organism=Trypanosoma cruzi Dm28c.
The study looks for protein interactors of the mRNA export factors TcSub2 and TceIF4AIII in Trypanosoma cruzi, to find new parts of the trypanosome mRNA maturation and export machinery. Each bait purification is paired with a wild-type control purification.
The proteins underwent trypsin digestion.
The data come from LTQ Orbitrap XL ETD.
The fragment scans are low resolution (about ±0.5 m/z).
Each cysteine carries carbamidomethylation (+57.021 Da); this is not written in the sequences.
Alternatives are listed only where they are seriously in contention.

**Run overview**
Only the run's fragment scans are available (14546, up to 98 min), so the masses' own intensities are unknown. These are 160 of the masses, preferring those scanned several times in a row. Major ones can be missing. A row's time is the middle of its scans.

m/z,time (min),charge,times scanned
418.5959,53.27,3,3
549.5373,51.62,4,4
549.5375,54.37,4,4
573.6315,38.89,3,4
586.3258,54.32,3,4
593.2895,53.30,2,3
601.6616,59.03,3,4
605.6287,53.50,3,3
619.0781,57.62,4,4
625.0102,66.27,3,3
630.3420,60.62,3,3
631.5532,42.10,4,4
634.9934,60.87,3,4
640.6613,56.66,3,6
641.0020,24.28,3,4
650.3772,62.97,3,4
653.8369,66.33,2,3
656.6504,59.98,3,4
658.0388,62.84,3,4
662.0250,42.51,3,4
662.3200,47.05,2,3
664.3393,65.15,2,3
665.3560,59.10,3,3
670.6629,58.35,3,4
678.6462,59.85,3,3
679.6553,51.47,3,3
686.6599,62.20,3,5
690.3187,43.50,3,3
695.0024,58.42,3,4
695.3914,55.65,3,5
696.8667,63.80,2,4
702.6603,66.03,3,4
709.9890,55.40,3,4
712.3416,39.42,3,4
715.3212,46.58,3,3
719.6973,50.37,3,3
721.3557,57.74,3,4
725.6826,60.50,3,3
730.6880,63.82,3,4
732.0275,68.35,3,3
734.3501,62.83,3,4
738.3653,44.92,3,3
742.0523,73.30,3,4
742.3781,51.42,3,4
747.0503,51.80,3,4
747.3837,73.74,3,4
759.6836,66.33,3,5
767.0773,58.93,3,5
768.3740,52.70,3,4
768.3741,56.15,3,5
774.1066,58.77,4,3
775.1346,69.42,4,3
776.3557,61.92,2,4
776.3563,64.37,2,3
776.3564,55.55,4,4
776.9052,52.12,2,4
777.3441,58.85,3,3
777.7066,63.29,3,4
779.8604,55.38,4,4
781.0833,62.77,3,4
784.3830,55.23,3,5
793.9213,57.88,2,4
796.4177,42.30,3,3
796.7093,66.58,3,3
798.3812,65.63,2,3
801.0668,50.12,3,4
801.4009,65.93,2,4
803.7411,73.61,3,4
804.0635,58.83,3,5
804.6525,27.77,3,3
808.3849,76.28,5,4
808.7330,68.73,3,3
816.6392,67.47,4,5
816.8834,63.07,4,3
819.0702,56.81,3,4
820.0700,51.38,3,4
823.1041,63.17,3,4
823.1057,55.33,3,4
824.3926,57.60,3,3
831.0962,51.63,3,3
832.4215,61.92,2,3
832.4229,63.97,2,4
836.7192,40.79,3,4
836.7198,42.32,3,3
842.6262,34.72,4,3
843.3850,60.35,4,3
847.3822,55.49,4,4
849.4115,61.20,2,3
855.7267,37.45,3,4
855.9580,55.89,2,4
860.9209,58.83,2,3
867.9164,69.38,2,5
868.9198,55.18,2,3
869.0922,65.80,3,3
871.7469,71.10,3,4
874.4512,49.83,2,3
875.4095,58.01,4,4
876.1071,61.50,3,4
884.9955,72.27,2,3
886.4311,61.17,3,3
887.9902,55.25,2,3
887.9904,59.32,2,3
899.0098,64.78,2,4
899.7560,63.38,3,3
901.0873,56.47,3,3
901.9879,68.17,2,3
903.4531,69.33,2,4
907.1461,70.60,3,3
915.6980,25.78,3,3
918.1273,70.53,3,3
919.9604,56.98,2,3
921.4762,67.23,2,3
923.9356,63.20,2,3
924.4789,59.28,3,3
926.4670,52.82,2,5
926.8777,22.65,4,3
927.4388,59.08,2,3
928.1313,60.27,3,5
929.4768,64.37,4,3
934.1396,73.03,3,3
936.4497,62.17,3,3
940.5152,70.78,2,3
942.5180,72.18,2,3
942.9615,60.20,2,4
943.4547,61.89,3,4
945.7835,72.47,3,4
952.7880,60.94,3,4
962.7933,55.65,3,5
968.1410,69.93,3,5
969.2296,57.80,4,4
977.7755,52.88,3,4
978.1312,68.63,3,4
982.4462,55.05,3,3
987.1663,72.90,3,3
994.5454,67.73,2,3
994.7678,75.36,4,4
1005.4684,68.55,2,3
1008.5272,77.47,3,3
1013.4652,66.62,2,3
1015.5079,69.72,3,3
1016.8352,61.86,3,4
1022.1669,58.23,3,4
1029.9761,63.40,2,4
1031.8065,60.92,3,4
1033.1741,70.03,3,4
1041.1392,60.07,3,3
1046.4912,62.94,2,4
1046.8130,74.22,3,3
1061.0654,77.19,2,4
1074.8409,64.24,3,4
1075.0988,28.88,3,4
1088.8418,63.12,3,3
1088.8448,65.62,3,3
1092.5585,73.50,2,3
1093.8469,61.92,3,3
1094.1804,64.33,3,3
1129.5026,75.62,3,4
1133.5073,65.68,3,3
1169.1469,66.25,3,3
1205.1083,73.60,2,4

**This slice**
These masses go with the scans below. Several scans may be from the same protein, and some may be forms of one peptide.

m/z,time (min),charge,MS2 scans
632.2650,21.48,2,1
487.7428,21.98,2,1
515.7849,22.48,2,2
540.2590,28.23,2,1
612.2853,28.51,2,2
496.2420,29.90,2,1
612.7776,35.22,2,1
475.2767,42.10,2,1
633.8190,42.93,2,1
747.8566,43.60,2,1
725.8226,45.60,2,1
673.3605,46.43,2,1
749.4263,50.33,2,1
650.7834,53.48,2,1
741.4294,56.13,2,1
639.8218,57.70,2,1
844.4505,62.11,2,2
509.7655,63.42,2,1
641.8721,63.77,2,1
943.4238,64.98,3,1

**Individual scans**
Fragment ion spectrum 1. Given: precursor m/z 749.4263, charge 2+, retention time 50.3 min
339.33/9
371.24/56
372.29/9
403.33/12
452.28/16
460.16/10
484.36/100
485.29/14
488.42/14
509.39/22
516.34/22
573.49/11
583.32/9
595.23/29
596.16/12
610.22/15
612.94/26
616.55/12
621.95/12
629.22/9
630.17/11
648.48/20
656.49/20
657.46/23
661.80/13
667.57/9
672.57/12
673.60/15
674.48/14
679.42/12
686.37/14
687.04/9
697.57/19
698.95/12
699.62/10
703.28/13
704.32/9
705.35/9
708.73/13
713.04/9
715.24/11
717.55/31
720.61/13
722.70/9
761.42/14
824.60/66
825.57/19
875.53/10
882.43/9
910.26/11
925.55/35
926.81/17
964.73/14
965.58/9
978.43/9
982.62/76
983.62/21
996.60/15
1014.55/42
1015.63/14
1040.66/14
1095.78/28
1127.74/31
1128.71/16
Peak identities: y3+ at 371.24, y3+ 13C at 372.29, b4+ at 403.33, y4+ at 484.36, y4+ 13C at 485.29, a5+ at 488.42, b5+ at 516.34, b6+ at 573.49, y5+ at 583.32, y12++ at 621.95, b7-H2O+ at 656.49, y13++ at 657.46, b8+ at 761.42, y8+ at 824.60, y8+ 13C at 825.57, y9+ at 925.55, y10+ at 982.62, y10+ 13C at 983.62, b11-H2O+ at 996.60, b11+ at 1014.55, b11+ 13C at 1015.63, y11+ at 1095.78, b12+ at 1127.74, b12+ 13C at 1128.71
Candidate: AIAM[Oxidation]LGTSPGVLPVR
Match probability: 0.99

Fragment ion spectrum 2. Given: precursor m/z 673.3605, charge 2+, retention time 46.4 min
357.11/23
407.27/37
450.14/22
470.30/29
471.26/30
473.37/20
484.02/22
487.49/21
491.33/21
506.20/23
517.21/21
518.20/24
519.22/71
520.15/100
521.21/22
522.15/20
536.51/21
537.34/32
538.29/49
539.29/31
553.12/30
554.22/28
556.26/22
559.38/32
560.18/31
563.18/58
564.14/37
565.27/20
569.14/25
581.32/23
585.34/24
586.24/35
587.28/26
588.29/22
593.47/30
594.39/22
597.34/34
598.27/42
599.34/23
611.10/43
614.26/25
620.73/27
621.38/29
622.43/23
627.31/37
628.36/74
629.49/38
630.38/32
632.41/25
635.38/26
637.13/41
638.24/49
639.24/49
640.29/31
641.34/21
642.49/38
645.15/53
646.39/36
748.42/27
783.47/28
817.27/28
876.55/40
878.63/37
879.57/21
Peak identities: b3+ at 357.11, y3+ at 407.27, b4+ at 470.30, y4+ at 506.20, y10++ at 559.38, y5+ at 563.18, b5-NH3+ at 581.32, b5+ at 598.27, y7+ at 748.42, b7+ at 783.47, y8+ at 876.55
Candidate: DLQLQNAGVM[Oxidation]IK
Match probability: 0.90

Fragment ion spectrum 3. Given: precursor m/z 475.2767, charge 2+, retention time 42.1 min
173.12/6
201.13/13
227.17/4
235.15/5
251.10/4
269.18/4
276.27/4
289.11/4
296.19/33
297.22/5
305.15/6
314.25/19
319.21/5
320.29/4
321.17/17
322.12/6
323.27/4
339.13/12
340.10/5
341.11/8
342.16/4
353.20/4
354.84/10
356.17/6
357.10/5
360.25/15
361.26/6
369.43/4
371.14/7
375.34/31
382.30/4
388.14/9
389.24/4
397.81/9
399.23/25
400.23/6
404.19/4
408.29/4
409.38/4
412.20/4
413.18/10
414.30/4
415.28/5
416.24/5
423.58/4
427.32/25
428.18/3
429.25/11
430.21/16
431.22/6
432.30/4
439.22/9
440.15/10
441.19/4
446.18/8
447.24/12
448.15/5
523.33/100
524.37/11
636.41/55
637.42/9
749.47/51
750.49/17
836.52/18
Peak identities: a2+ at 173.12, b2+ at 201.13, b3-H2O+ at 296.19, b3+ at 314.25, y3+ at 360.25, y6++ at 375.34, b4+ at 427.32, b4+ 13C at 428.18, y4+ at 523.33, y4+ 13C at 524.37, y5+ at 636.41, y5+ 13C at 637.42, y6+ at 749.47, y6+ 13C at 750.49, y7+ at 836.52
Candidate: ISLLYNAR
Match probability: 0.99

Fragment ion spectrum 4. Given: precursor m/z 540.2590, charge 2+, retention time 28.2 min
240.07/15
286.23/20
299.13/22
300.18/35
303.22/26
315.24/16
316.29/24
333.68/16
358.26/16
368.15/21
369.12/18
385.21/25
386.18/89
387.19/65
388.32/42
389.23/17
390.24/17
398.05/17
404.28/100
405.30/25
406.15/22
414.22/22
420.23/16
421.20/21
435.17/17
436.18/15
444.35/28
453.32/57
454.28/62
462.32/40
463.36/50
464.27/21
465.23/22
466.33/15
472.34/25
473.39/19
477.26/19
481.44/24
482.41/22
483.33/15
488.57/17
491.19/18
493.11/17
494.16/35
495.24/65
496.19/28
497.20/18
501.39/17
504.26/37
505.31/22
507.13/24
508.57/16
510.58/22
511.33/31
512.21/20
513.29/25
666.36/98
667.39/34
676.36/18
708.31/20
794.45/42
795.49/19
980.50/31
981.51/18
Peak identities: b3+ at 286.23, y3+ at 303.22, y6++ at 333.68, y4+ at 404.28, y4+ 13C at 405.30, b4+ at 414.22, y8++ at 462.32, y6+ at 666.36, y6+ 13C at 667.39, b6+ at 676.36, y7+ at 794.45, y7+ 13C at 795.49, y9+ at 980.50, y9+ 13C at 981.51
Candidate: VGEQFDTGAR
Match probability: 0.99

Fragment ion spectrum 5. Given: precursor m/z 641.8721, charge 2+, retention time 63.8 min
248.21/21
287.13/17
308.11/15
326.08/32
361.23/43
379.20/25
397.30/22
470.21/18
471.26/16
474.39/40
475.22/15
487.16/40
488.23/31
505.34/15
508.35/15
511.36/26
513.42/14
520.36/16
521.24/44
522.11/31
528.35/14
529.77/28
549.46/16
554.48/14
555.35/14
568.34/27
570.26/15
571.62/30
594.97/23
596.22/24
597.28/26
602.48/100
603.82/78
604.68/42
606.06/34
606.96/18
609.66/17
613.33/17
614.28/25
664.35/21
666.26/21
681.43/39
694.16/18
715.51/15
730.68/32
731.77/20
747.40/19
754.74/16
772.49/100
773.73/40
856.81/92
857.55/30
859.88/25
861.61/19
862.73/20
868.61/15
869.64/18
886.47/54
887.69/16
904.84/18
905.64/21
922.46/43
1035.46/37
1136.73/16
Peak identities: y2+ at 248.21, b3-H2O+ at 308.11, b3+ at 326.08, y3+ at 361.23, b4-H2O+ at 379.20, b4+ at 397.30, y4+ at 474.39, y4+ 13C at 475.22, b5+ at 511.36, y10++ at 529.77, b6+ at 568.34, y5+ at 602.48, b7-NH3+ at 664.35, b7+ at 681.43, y6+ at 715.51, y7+ at 772.49, y8-H2O+ at 868.61, y8+ at 886.47, b9+ at 922.46, b10+ at 1035.46, b11+ at 1136.73
Candidate: [Gln->pyro-Glu]-QLTANGIQILTK
Match probability: 0.99

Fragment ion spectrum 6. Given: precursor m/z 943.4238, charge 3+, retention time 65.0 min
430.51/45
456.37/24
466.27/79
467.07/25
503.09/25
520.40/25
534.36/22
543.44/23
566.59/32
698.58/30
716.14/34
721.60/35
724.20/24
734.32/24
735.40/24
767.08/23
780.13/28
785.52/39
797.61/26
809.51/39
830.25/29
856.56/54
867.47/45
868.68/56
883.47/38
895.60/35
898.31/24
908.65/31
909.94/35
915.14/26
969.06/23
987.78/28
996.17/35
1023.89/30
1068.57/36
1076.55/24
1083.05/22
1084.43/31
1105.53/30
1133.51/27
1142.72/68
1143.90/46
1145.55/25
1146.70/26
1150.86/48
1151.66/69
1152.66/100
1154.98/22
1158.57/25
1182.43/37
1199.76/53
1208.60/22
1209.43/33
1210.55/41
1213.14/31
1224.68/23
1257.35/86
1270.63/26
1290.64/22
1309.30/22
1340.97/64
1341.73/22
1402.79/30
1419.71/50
Peak identities: no assignments
Candidate: unassigned

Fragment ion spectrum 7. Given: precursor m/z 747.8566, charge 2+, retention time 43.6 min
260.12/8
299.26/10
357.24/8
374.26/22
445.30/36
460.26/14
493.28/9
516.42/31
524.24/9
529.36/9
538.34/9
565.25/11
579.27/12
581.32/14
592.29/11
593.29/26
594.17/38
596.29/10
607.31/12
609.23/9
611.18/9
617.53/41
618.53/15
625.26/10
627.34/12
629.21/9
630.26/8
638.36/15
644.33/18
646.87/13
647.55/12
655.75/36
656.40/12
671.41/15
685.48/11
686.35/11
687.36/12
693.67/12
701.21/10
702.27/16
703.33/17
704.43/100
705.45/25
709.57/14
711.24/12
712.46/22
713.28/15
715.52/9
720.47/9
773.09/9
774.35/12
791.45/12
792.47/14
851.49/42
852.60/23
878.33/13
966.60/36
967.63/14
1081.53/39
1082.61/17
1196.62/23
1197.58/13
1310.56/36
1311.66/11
Peak identities: y2+ at 260.12, b3+ at 299.26, y3-NH3+ at 357.24, y3+ at 374.26, y4+ at 445.30, y5+ at 516.42, b5+ at 529.36, y6+ at 617.53, y6+ 13C at 618.53, b6-NH3+ at 627.34, b6+ at 644.33, y12++ at 655.75, y7-NH3+ at 687.36, y7+ at 704.43, y7+ 13C at 705.45, y13++ at 712.46, b7-NH3+ at 774.35, b7+ at 791.45, y8+ at 851.49, y8+ 13C at 852.60, b8+ at 878.33, y9+ at 966.60, y9+ 13C at 967.63, y10+ at 1081.53, y10+ 13C at 1082.61, y11+ at 1196.62, y11+ 13C at 1197.58, y12+ at 1310.56, y12+ 13C at 1311.66
Candidate: ALNDDDFSTAANLK
Match probability: 0.99

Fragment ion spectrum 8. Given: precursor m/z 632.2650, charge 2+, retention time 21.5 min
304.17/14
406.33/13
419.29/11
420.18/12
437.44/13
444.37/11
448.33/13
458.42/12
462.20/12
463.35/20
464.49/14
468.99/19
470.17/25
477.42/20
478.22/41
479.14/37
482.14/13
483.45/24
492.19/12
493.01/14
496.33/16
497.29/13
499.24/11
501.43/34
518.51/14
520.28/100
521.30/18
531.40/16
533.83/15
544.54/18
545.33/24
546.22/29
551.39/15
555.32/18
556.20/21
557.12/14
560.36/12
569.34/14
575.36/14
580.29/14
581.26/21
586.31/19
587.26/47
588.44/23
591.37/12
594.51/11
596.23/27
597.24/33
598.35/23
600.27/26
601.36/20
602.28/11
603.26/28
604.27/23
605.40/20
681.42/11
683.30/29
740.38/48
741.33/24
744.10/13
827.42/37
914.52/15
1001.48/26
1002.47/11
Peak identities: no assignments
Candidate: unassigned

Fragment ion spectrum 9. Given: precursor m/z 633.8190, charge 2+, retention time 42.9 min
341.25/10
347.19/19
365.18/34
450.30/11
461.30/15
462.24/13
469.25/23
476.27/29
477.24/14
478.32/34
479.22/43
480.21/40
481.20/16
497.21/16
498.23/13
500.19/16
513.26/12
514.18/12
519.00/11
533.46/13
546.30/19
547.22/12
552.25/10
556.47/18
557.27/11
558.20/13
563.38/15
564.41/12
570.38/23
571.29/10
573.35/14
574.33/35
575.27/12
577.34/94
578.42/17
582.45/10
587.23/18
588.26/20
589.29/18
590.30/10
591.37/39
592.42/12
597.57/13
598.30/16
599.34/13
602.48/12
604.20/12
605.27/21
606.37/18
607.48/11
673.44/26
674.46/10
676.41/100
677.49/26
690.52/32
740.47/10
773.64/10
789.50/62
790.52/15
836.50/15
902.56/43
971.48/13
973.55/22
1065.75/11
Peak identities: y3+ or b3-H2O+ at 347.19, b3+ at 365.18, a4+ at 450.30, b4-NH3+ at 461.30, y4+ at 476.27, b4+ at 478.32, y9++ at 533.46, b5-H2O+ at 573.35, b5-NH3+ at 574.33, b5-NH3+ 13C at 575.27, y5+ at 577.34, y5+ 13C at 578.42, b5+ at 591.37, b5+ 13C at 592.42, b6-NH3+ at 673.44, b6-NH3+ 13C at 674.46, y6+ at 676.41, y6+ 13C at 677.49, b6+ at 690.52, y7+ at 789.50, y7+ 13C at 790.52, y8+ at 902.56, y9+ at 1065.75
Candidate: SNYLLVTEDGR
Match probability: 0.99

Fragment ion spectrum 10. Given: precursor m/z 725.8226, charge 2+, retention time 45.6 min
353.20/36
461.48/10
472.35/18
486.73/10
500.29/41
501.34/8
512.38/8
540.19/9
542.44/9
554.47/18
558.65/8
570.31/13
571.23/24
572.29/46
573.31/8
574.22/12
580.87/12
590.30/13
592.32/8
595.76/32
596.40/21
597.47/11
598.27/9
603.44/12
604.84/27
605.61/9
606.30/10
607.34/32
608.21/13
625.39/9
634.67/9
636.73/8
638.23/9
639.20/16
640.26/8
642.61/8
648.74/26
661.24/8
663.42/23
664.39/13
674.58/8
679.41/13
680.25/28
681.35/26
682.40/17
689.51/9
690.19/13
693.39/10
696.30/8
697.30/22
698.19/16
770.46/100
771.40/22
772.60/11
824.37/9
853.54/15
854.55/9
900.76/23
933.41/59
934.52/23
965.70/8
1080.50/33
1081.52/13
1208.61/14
Peak identities: b3-H2O+ at 353.20, b4-H2O+ at 500.29, y5-NH3+ at 590.30, y9-H2O++ at 595.76, y9++ at 604.84, y5+ at 607.34, y5+ 13C at 608.21, y10++ at 661.24, b5-H2O+ at 663.42, b5-H2O+ 13C at 664.39, y6+ at 770.46, y6+ 13C at 771.40, y7+ at 933.41, y7+ 13C at 934.52, y8+ at 1080.50, y8+ 13C at 1081.52, y9+ at 1208.61
Candidate: EIQFYYDEESK
Match probability: 0.99

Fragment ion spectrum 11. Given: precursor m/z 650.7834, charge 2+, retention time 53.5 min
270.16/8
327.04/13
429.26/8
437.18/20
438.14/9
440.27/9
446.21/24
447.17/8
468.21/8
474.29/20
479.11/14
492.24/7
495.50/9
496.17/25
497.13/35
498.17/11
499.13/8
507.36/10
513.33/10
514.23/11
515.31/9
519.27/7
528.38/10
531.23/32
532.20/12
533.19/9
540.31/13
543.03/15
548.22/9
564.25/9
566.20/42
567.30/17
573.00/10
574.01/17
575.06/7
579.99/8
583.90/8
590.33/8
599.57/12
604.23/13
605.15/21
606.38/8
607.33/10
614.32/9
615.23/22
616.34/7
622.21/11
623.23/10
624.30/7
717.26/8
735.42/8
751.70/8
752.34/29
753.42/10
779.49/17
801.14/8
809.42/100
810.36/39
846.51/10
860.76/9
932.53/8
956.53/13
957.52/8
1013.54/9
Peak identities: b3-H2O+ at 270.16, b4-H2O+ at 327.04, y3+ at 437.18, b5-H2O+ at 474.29, b5+ at 492.24, y8++ at 507.36, b6-H2O+ at 531.23, b6-H2O+ 13C at 532.20, y9++ at 543.03, y4-H2O+ at 548.22, y4+ at 566.20, y4+ 13C at 567.30, b7-H2O+ at 717.26, y5+ at 752.34, y5+ 13C at 753.42, y6+ at 809.42, y6+ 13C at 810.36, y7+ at 956.53, y7+ 13C at 957.52, y8+ at 1013.54
Candidate: ESAGFGWEFDR
Match probability: 0.99

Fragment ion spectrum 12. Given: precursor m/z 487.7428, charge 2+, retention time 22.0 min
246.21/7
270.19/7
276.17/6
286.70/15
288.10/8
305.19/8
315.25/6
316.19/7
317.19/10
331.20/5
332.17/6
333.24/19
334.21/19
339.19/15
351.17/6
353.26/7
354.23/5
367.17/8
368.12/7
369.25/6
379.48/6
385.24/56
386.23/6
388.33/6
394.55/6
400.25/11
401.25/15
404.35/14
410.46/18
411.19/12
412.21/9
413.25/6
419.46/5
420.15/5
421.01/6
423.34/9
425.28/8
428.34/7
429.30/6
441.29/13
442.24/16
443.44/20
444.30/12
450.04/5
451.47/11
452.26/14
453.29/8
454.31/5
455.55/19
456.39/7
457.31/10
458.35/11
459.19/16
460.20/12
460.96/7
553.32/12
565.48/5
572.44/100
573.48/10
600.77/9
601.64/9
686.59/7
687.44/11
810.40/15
Peak identities: y2+ at 246.21, b3-H2O+ at 270.19, y6++ at 286.70, b3+ at 288.10, y3+ at 317.19, b4-H2O+ at 385.24, y4+ at 404.35, y9++ at 423.34, y5-H2O+ at 457.31, y5-NH3+ at 458.35, b6-H2O+ at 553.32, y6+ at 572.44, y6+ 13C at 573.48, y7+ at 687.44, b9-H2O+ at 810.40
Candidate: ESADPASAVK
Match probability: 0.99

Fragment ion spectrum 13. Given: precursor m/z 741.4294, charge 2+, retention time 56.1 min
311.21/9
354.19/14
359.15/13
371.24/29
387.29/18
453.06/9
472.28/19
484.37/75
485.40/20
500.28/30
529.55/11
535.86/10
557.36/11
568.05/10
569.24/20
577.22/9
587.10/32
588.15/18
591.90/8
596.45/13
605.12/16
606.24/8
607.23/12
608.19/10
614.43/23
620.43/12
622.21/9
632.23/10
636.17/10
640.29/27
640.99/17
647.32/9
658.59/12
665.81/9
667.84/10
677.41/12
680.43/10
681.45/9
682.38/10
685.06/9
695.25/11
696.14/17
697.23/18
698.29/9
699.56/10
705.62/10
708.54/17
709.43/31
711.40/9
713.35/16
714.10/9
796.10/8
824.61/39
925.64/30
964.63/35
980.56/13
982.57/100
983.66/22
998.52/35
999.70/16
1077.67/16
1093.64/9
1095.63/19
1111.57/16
Against scan 1, the neutral mass is about 15.99 Da lighter. Shared peaks include that scan's y3+, y4+, y8+, y9+, y10+ and y11+. Shifted by that mass: that scan's b4+ to 387.29, b5+ to 500.28, b6+ to 557.36, b11+ to 998.52, b12+ to 1111.57.
Peak identities: y3-NH3+ at 354.19, a4+ at 359.15, y3+ at 371.24, b4+ at 387.29, a5+ at 472.28, y4+ at 484.37, y4+ 13C at 485.40, b5+ at 500.28, b6+ at 557.36, y8+ at 824.61, y9+ at 925.64, b11-H2O+ at 980.56, y10+ at 982.57, y10+ 13C at 983.66, b11+ at 998.52, b11+ 13C at 999.70, y11-H2O+ at 1077.67, b12-H2O+ at 1093.64, y11+ at 1095.63, b12+ at 1111.57
Candidate: AIAMLGTSPGVLPVR
Match probability: 0.98

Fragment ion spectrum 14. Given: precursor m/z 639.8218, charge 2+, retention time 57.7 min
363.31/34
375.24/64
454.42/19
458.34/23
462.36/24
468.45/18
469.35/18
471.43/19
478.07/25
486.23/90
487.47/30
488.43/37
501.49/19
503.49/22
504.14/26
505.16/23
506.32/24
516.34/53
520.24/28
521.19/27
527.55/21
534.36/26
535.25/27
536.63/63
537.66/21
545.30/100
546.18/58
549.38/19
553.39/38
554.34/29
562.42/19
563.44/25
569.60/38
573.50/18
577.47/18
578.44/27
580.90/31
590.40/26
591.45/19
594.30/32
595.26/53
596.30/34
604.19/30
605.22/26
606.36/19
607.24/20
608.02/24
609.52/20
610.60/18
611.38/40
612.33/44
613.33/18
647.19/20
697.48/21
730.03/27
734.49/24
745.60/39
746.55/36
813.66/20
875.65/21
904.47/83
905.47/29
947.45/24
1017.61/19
Peak identities: y3+ at 375.24, y4+ at 488.43, a4+ at 506.32, b4+ at 534.36, y5+ at 545.30, b5+ at 647.19, b6+ at 734.49, y7+ at 745.60, b8+ at 904.47, b8+ 13C at 905.47, b9+ at 1017.61
Candidate: [Acetyl]-M[Oxidation]QSELSGILSR
Match probability: 0.99

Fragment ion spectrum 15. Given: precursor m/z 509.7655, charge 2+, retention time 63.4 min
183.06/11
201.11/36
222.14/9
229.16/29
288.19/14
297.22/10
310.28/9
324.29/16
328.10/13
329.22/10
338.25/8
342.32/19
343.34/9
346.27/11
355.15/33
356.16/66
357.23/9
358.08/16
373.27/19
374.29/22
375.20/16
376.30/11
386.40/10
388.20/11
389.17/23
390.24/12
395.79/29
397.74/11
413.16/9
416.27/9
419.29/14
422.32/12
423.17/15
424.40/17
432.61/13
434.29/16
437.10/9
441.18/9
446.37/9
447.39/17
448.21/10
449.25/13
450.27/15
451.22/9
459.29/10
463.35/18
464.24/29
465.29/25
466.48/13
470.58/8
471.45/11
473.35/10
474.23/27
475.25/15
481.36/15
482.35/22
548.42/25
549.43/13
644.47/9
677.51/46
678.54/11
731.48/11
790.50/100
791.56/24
Peak identities: a2+ at 201.11, b2+ at 229.16, b3-H2O+ at 324.29, b3+ at 342.32, y3+ at 419.29, y4+ at 548.42, y5+ at 677.51, y5+ 13C at 678.54, b6+ at 731.48, y6+ at 790.50, y6+ 13C at 791.56
Candidate: DILEEMLR
Match probability: 0.95

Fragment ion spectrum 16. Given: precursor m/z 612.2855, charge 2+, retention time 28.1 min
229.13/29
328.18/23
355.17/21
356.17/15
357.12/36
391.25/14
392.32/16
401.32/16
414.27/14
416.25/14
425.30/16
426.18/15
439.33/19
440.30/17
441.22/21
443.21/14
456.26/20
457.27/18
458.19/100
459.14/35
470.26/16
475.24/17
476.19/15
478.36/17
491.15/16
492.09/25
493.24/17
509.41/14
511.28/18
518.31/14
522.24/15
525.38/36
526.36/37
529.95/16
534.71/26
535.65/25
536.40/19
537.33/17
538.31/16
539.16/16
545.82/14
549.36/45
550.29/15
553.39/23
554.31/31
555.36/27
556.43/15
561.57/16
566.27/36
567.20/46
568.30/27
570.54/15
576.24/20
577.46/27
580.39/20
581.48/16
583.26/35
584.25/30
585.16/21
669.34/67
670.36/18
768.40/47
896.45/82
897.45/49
Peak identities: b3+ at 229.13, b4+ at 328.18, y3+ at 425.30, b5+ at 456.26, y4+ at 554.31, y5+ at 669.34, y6+ at 768.40, y7+ at 896.45, y7+ 13C at 897.45
Candidate: NGGVQVDEYSR
Match probability: 0.99

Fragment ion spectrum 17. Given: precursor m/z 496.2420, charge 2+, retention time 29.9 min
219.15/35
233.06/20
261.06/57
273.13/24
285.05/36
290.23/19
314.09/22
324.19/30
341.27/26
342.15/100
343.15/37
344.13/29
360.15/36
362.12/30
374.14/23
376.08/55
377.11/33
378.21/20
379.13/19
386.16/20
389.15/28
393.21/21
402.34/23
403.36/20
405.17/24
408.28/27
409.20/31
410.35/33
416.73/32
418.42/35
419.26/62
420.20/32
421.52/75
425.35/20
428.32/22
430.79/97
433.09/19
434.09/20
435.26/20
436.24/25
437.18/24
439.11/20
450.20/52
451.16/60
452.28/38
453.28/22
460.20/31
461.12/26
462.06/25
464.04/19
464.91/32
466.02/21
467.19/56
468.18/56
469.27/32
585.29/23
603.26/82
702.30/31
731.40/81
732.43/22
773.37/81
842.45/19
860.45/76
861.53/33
Peak identities: y2+ at 219.15, a2+ at 233.06, b2+ at 261.06, y3+ at 290.23, b3+ at 389.15, y4+ at 419.26, y8++ or b8++ at 430.79, y6-H2O+ at 585.29, y6+ at 603.26, b6+ at 702.30, y7+ at 731.40, y7+ 13C at 732.43, b7+ at 773.37, y8-H2O+ or b8-H2O+ at 842.45, y8+ at 860.45, y8+ 13C at 861.53
Candidate: MEKPSEASL
Match probability: 0.99

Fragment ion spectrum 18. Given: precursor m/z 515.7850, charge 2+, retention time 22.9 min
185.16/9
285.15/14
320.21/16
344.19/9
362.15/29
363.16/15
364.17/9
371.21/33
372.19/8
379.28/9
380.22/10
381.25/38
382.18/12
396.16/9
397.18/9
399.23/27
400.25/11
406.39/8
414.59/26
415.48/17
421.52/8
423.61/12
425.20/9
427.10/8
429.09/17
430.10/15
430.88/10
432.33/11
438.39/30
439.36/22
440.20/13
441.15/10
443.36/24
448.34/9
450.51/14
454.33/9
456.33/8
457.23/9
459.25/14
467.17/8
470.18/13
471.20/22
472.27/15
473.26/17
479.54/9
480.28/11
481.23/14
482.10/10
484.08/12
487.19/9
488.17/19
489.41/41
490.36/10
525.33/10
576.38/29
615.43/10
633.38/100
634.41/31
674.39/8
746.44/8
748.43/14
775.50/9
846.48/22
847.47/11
Peak identities: b2+ at 185.16, y2-H2O+ at 285.15, y3-NH3+ at 399.23, y4-NH3+ at 456.33, b5+ at 471.20, y4+ at 473.26, b7+ at 615.43, y6+ at 674.39, y7+ at 775.50, y8+ at 846.48, y8+ 13C at 847.47
Candidate: IAATNSGLQR
Match probability: 0.99

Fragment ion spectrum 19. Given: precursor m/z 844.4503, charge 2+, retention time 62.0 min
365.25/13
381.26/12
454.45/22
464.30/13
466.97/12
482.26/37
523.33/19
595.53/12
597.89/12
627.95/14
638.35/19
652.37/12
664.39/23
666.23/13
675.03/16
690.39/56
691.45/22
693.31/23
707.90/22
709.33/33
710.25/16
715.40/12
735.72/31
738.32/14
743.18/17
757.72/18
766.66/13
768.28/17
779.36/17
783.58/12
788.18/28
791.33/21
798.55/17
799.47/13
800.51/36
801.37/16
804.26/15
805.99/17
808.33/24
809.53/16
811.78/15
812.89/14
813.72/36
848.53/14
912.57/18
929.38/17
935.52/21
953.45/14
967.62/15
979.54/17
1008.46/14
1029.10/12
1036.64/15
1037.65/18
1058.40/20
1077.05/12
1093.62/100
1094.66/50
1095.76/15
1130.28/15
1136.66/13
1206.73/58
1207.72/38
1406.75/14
Peak identities: b4-H2O+ at 365.25, a5+ at 454.45, b5-H2O+ at 464.30, b5+ at 482.26, y4+ at 523.33, b6+ at 595.53, y5+ at 638.35, b7+ at 652.37, y6+ at 709.33, y6+ 13C at 710.25, y15++ at 788.18, b9-H2O+ at 848.53, y8+ at 935.52, y9+ at 1036.64, y10+ at 1093.62, y10+ 13C at 1094.66, y11+ at 1206.73, y11+ 13C at 1207.72, y13+ at 1406.75
Candidate: IPATVIGTILADESCK
Match probability: 0.99

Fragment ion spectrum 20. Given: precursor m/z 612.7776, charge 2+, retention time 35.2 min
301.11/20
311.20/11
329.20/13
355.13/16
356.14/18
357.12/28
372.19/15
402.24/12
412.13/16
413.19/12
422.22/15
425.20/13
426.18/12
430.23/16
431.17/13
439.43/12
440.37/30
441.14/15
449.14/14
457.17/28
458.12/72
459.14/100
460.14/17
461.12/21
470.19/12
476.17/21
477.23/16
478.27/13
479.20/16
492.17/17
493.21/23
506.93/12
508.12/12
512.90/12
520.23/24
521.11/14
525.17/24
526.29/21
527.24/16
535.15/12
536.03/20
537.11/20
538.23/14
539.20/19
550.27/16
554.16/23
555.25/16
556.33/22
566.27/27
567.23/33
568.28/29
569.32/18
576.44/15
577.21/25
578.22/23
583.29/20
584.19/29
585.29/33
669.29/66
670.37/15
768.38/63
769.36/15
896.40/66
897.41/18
Peak identities: a4+ at 301.11, b4-H2O+ at 311.20, b4+ at 329.20, y3+ at 425.20, b5+ at 457.17, b6-NH3+ at 539.20, y4+ at 554.16, b6+ at 556.33, y5+ at 669.29, y5+ 13C at 670.37, y6+ at 768.38, y6+ 13C at 769.36, y7+ at 896.40, y7+ 13C at 897.41
Candidate: DGGVQVDEYSR
Match probability: 0.99

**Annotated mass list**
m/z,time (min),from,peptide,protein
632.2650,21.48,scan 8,unknown,-
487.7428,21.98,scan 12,ESADPASAVK,TPR
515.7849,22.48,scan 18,IAATNSGLQR,Putative Mitochondrial import receptor subunit ATOM69 (A0A2V2WLY8)
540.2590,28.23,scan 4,VGEQFDTGAR,Putative Mitochondrial import receptor subunit ATOM69 (A0A2V2WLY8)
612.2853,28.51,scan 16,NGGVQVDEYSR,TPR
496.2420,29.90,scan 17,MEKPSEASL,TPR
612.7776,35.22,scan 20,DGGVQVDEYSR,TPR (or a close relative)
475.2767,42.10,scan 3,ISLLYNAR,Aminotransferase class IV (V5B0F3)
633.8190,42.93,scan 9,SNYLLVTEDGR,Aminotransferase class IV (V5B0F3)
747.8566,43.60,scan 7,ALNDDDFSTAANLK,Putative Mitochondrial import receptor subunit ATOM69 (A0A2V2WLY8)
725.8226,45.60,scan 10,EIQFYYDEESK,Aminotransferase class IV (V5B0F3)
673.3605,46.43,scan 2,DLQLQNAGVM[Oxidation]IK,TPR
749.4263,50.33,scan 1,AIAM[Oxidation]LGTSPGVLPVR,Aminotransferase class IV (V5B0F3)
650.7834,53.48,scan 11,ESAGFGWEFDR,TPR
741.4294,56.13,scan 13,AIAMLGTSPGVLPVR,Aminotransferase class IV (V5B0F3)
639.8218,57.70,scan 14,[Acetyl]-M[Oxidation]QSELSGILSR,Aminotransferase class IV (V5B0F3)
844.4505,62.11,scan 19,IPATVIGTILADESCK,Aminotransferase class IV (V5B0F3)
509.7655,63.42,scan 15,DILEEMLR,Putative Mitochondrial import receptor subunit ATOM69 (A0A2V2WLY8)
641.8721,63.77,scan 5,[Gln->pyro-Glu]-QLTANGIQILTK,TPR
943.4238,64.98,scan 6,unknown,-

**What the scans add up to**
- Scans 1, 3, 9, 10, 13, 14 and 19: 6 peptides of Aminotransferase class IV (TCDM_04704, V5B0F3). These scans cover residues 97-123, 277-284, 331-341 and 386-411 of its 469 residues.
- Scans 2, 5, 11, 12, 16, 17 and 20: 7 peptides of Trypanothione reductase (TPR, P28593). These scans cover residues 76-86, 140-149, 242-253, 294-316 and 484-492 of its 492 residues. 1 of the peptides could also come from a close relative.
- Scans 4, 7, 15 and 18: 4 peptides of Putative Mitochondrial import receptor subunit ATOM69 (C3747_100g195, A0A2V2WLY8). These scans cover residues 223-230, 343-366 and 543-552 of its 618 residues.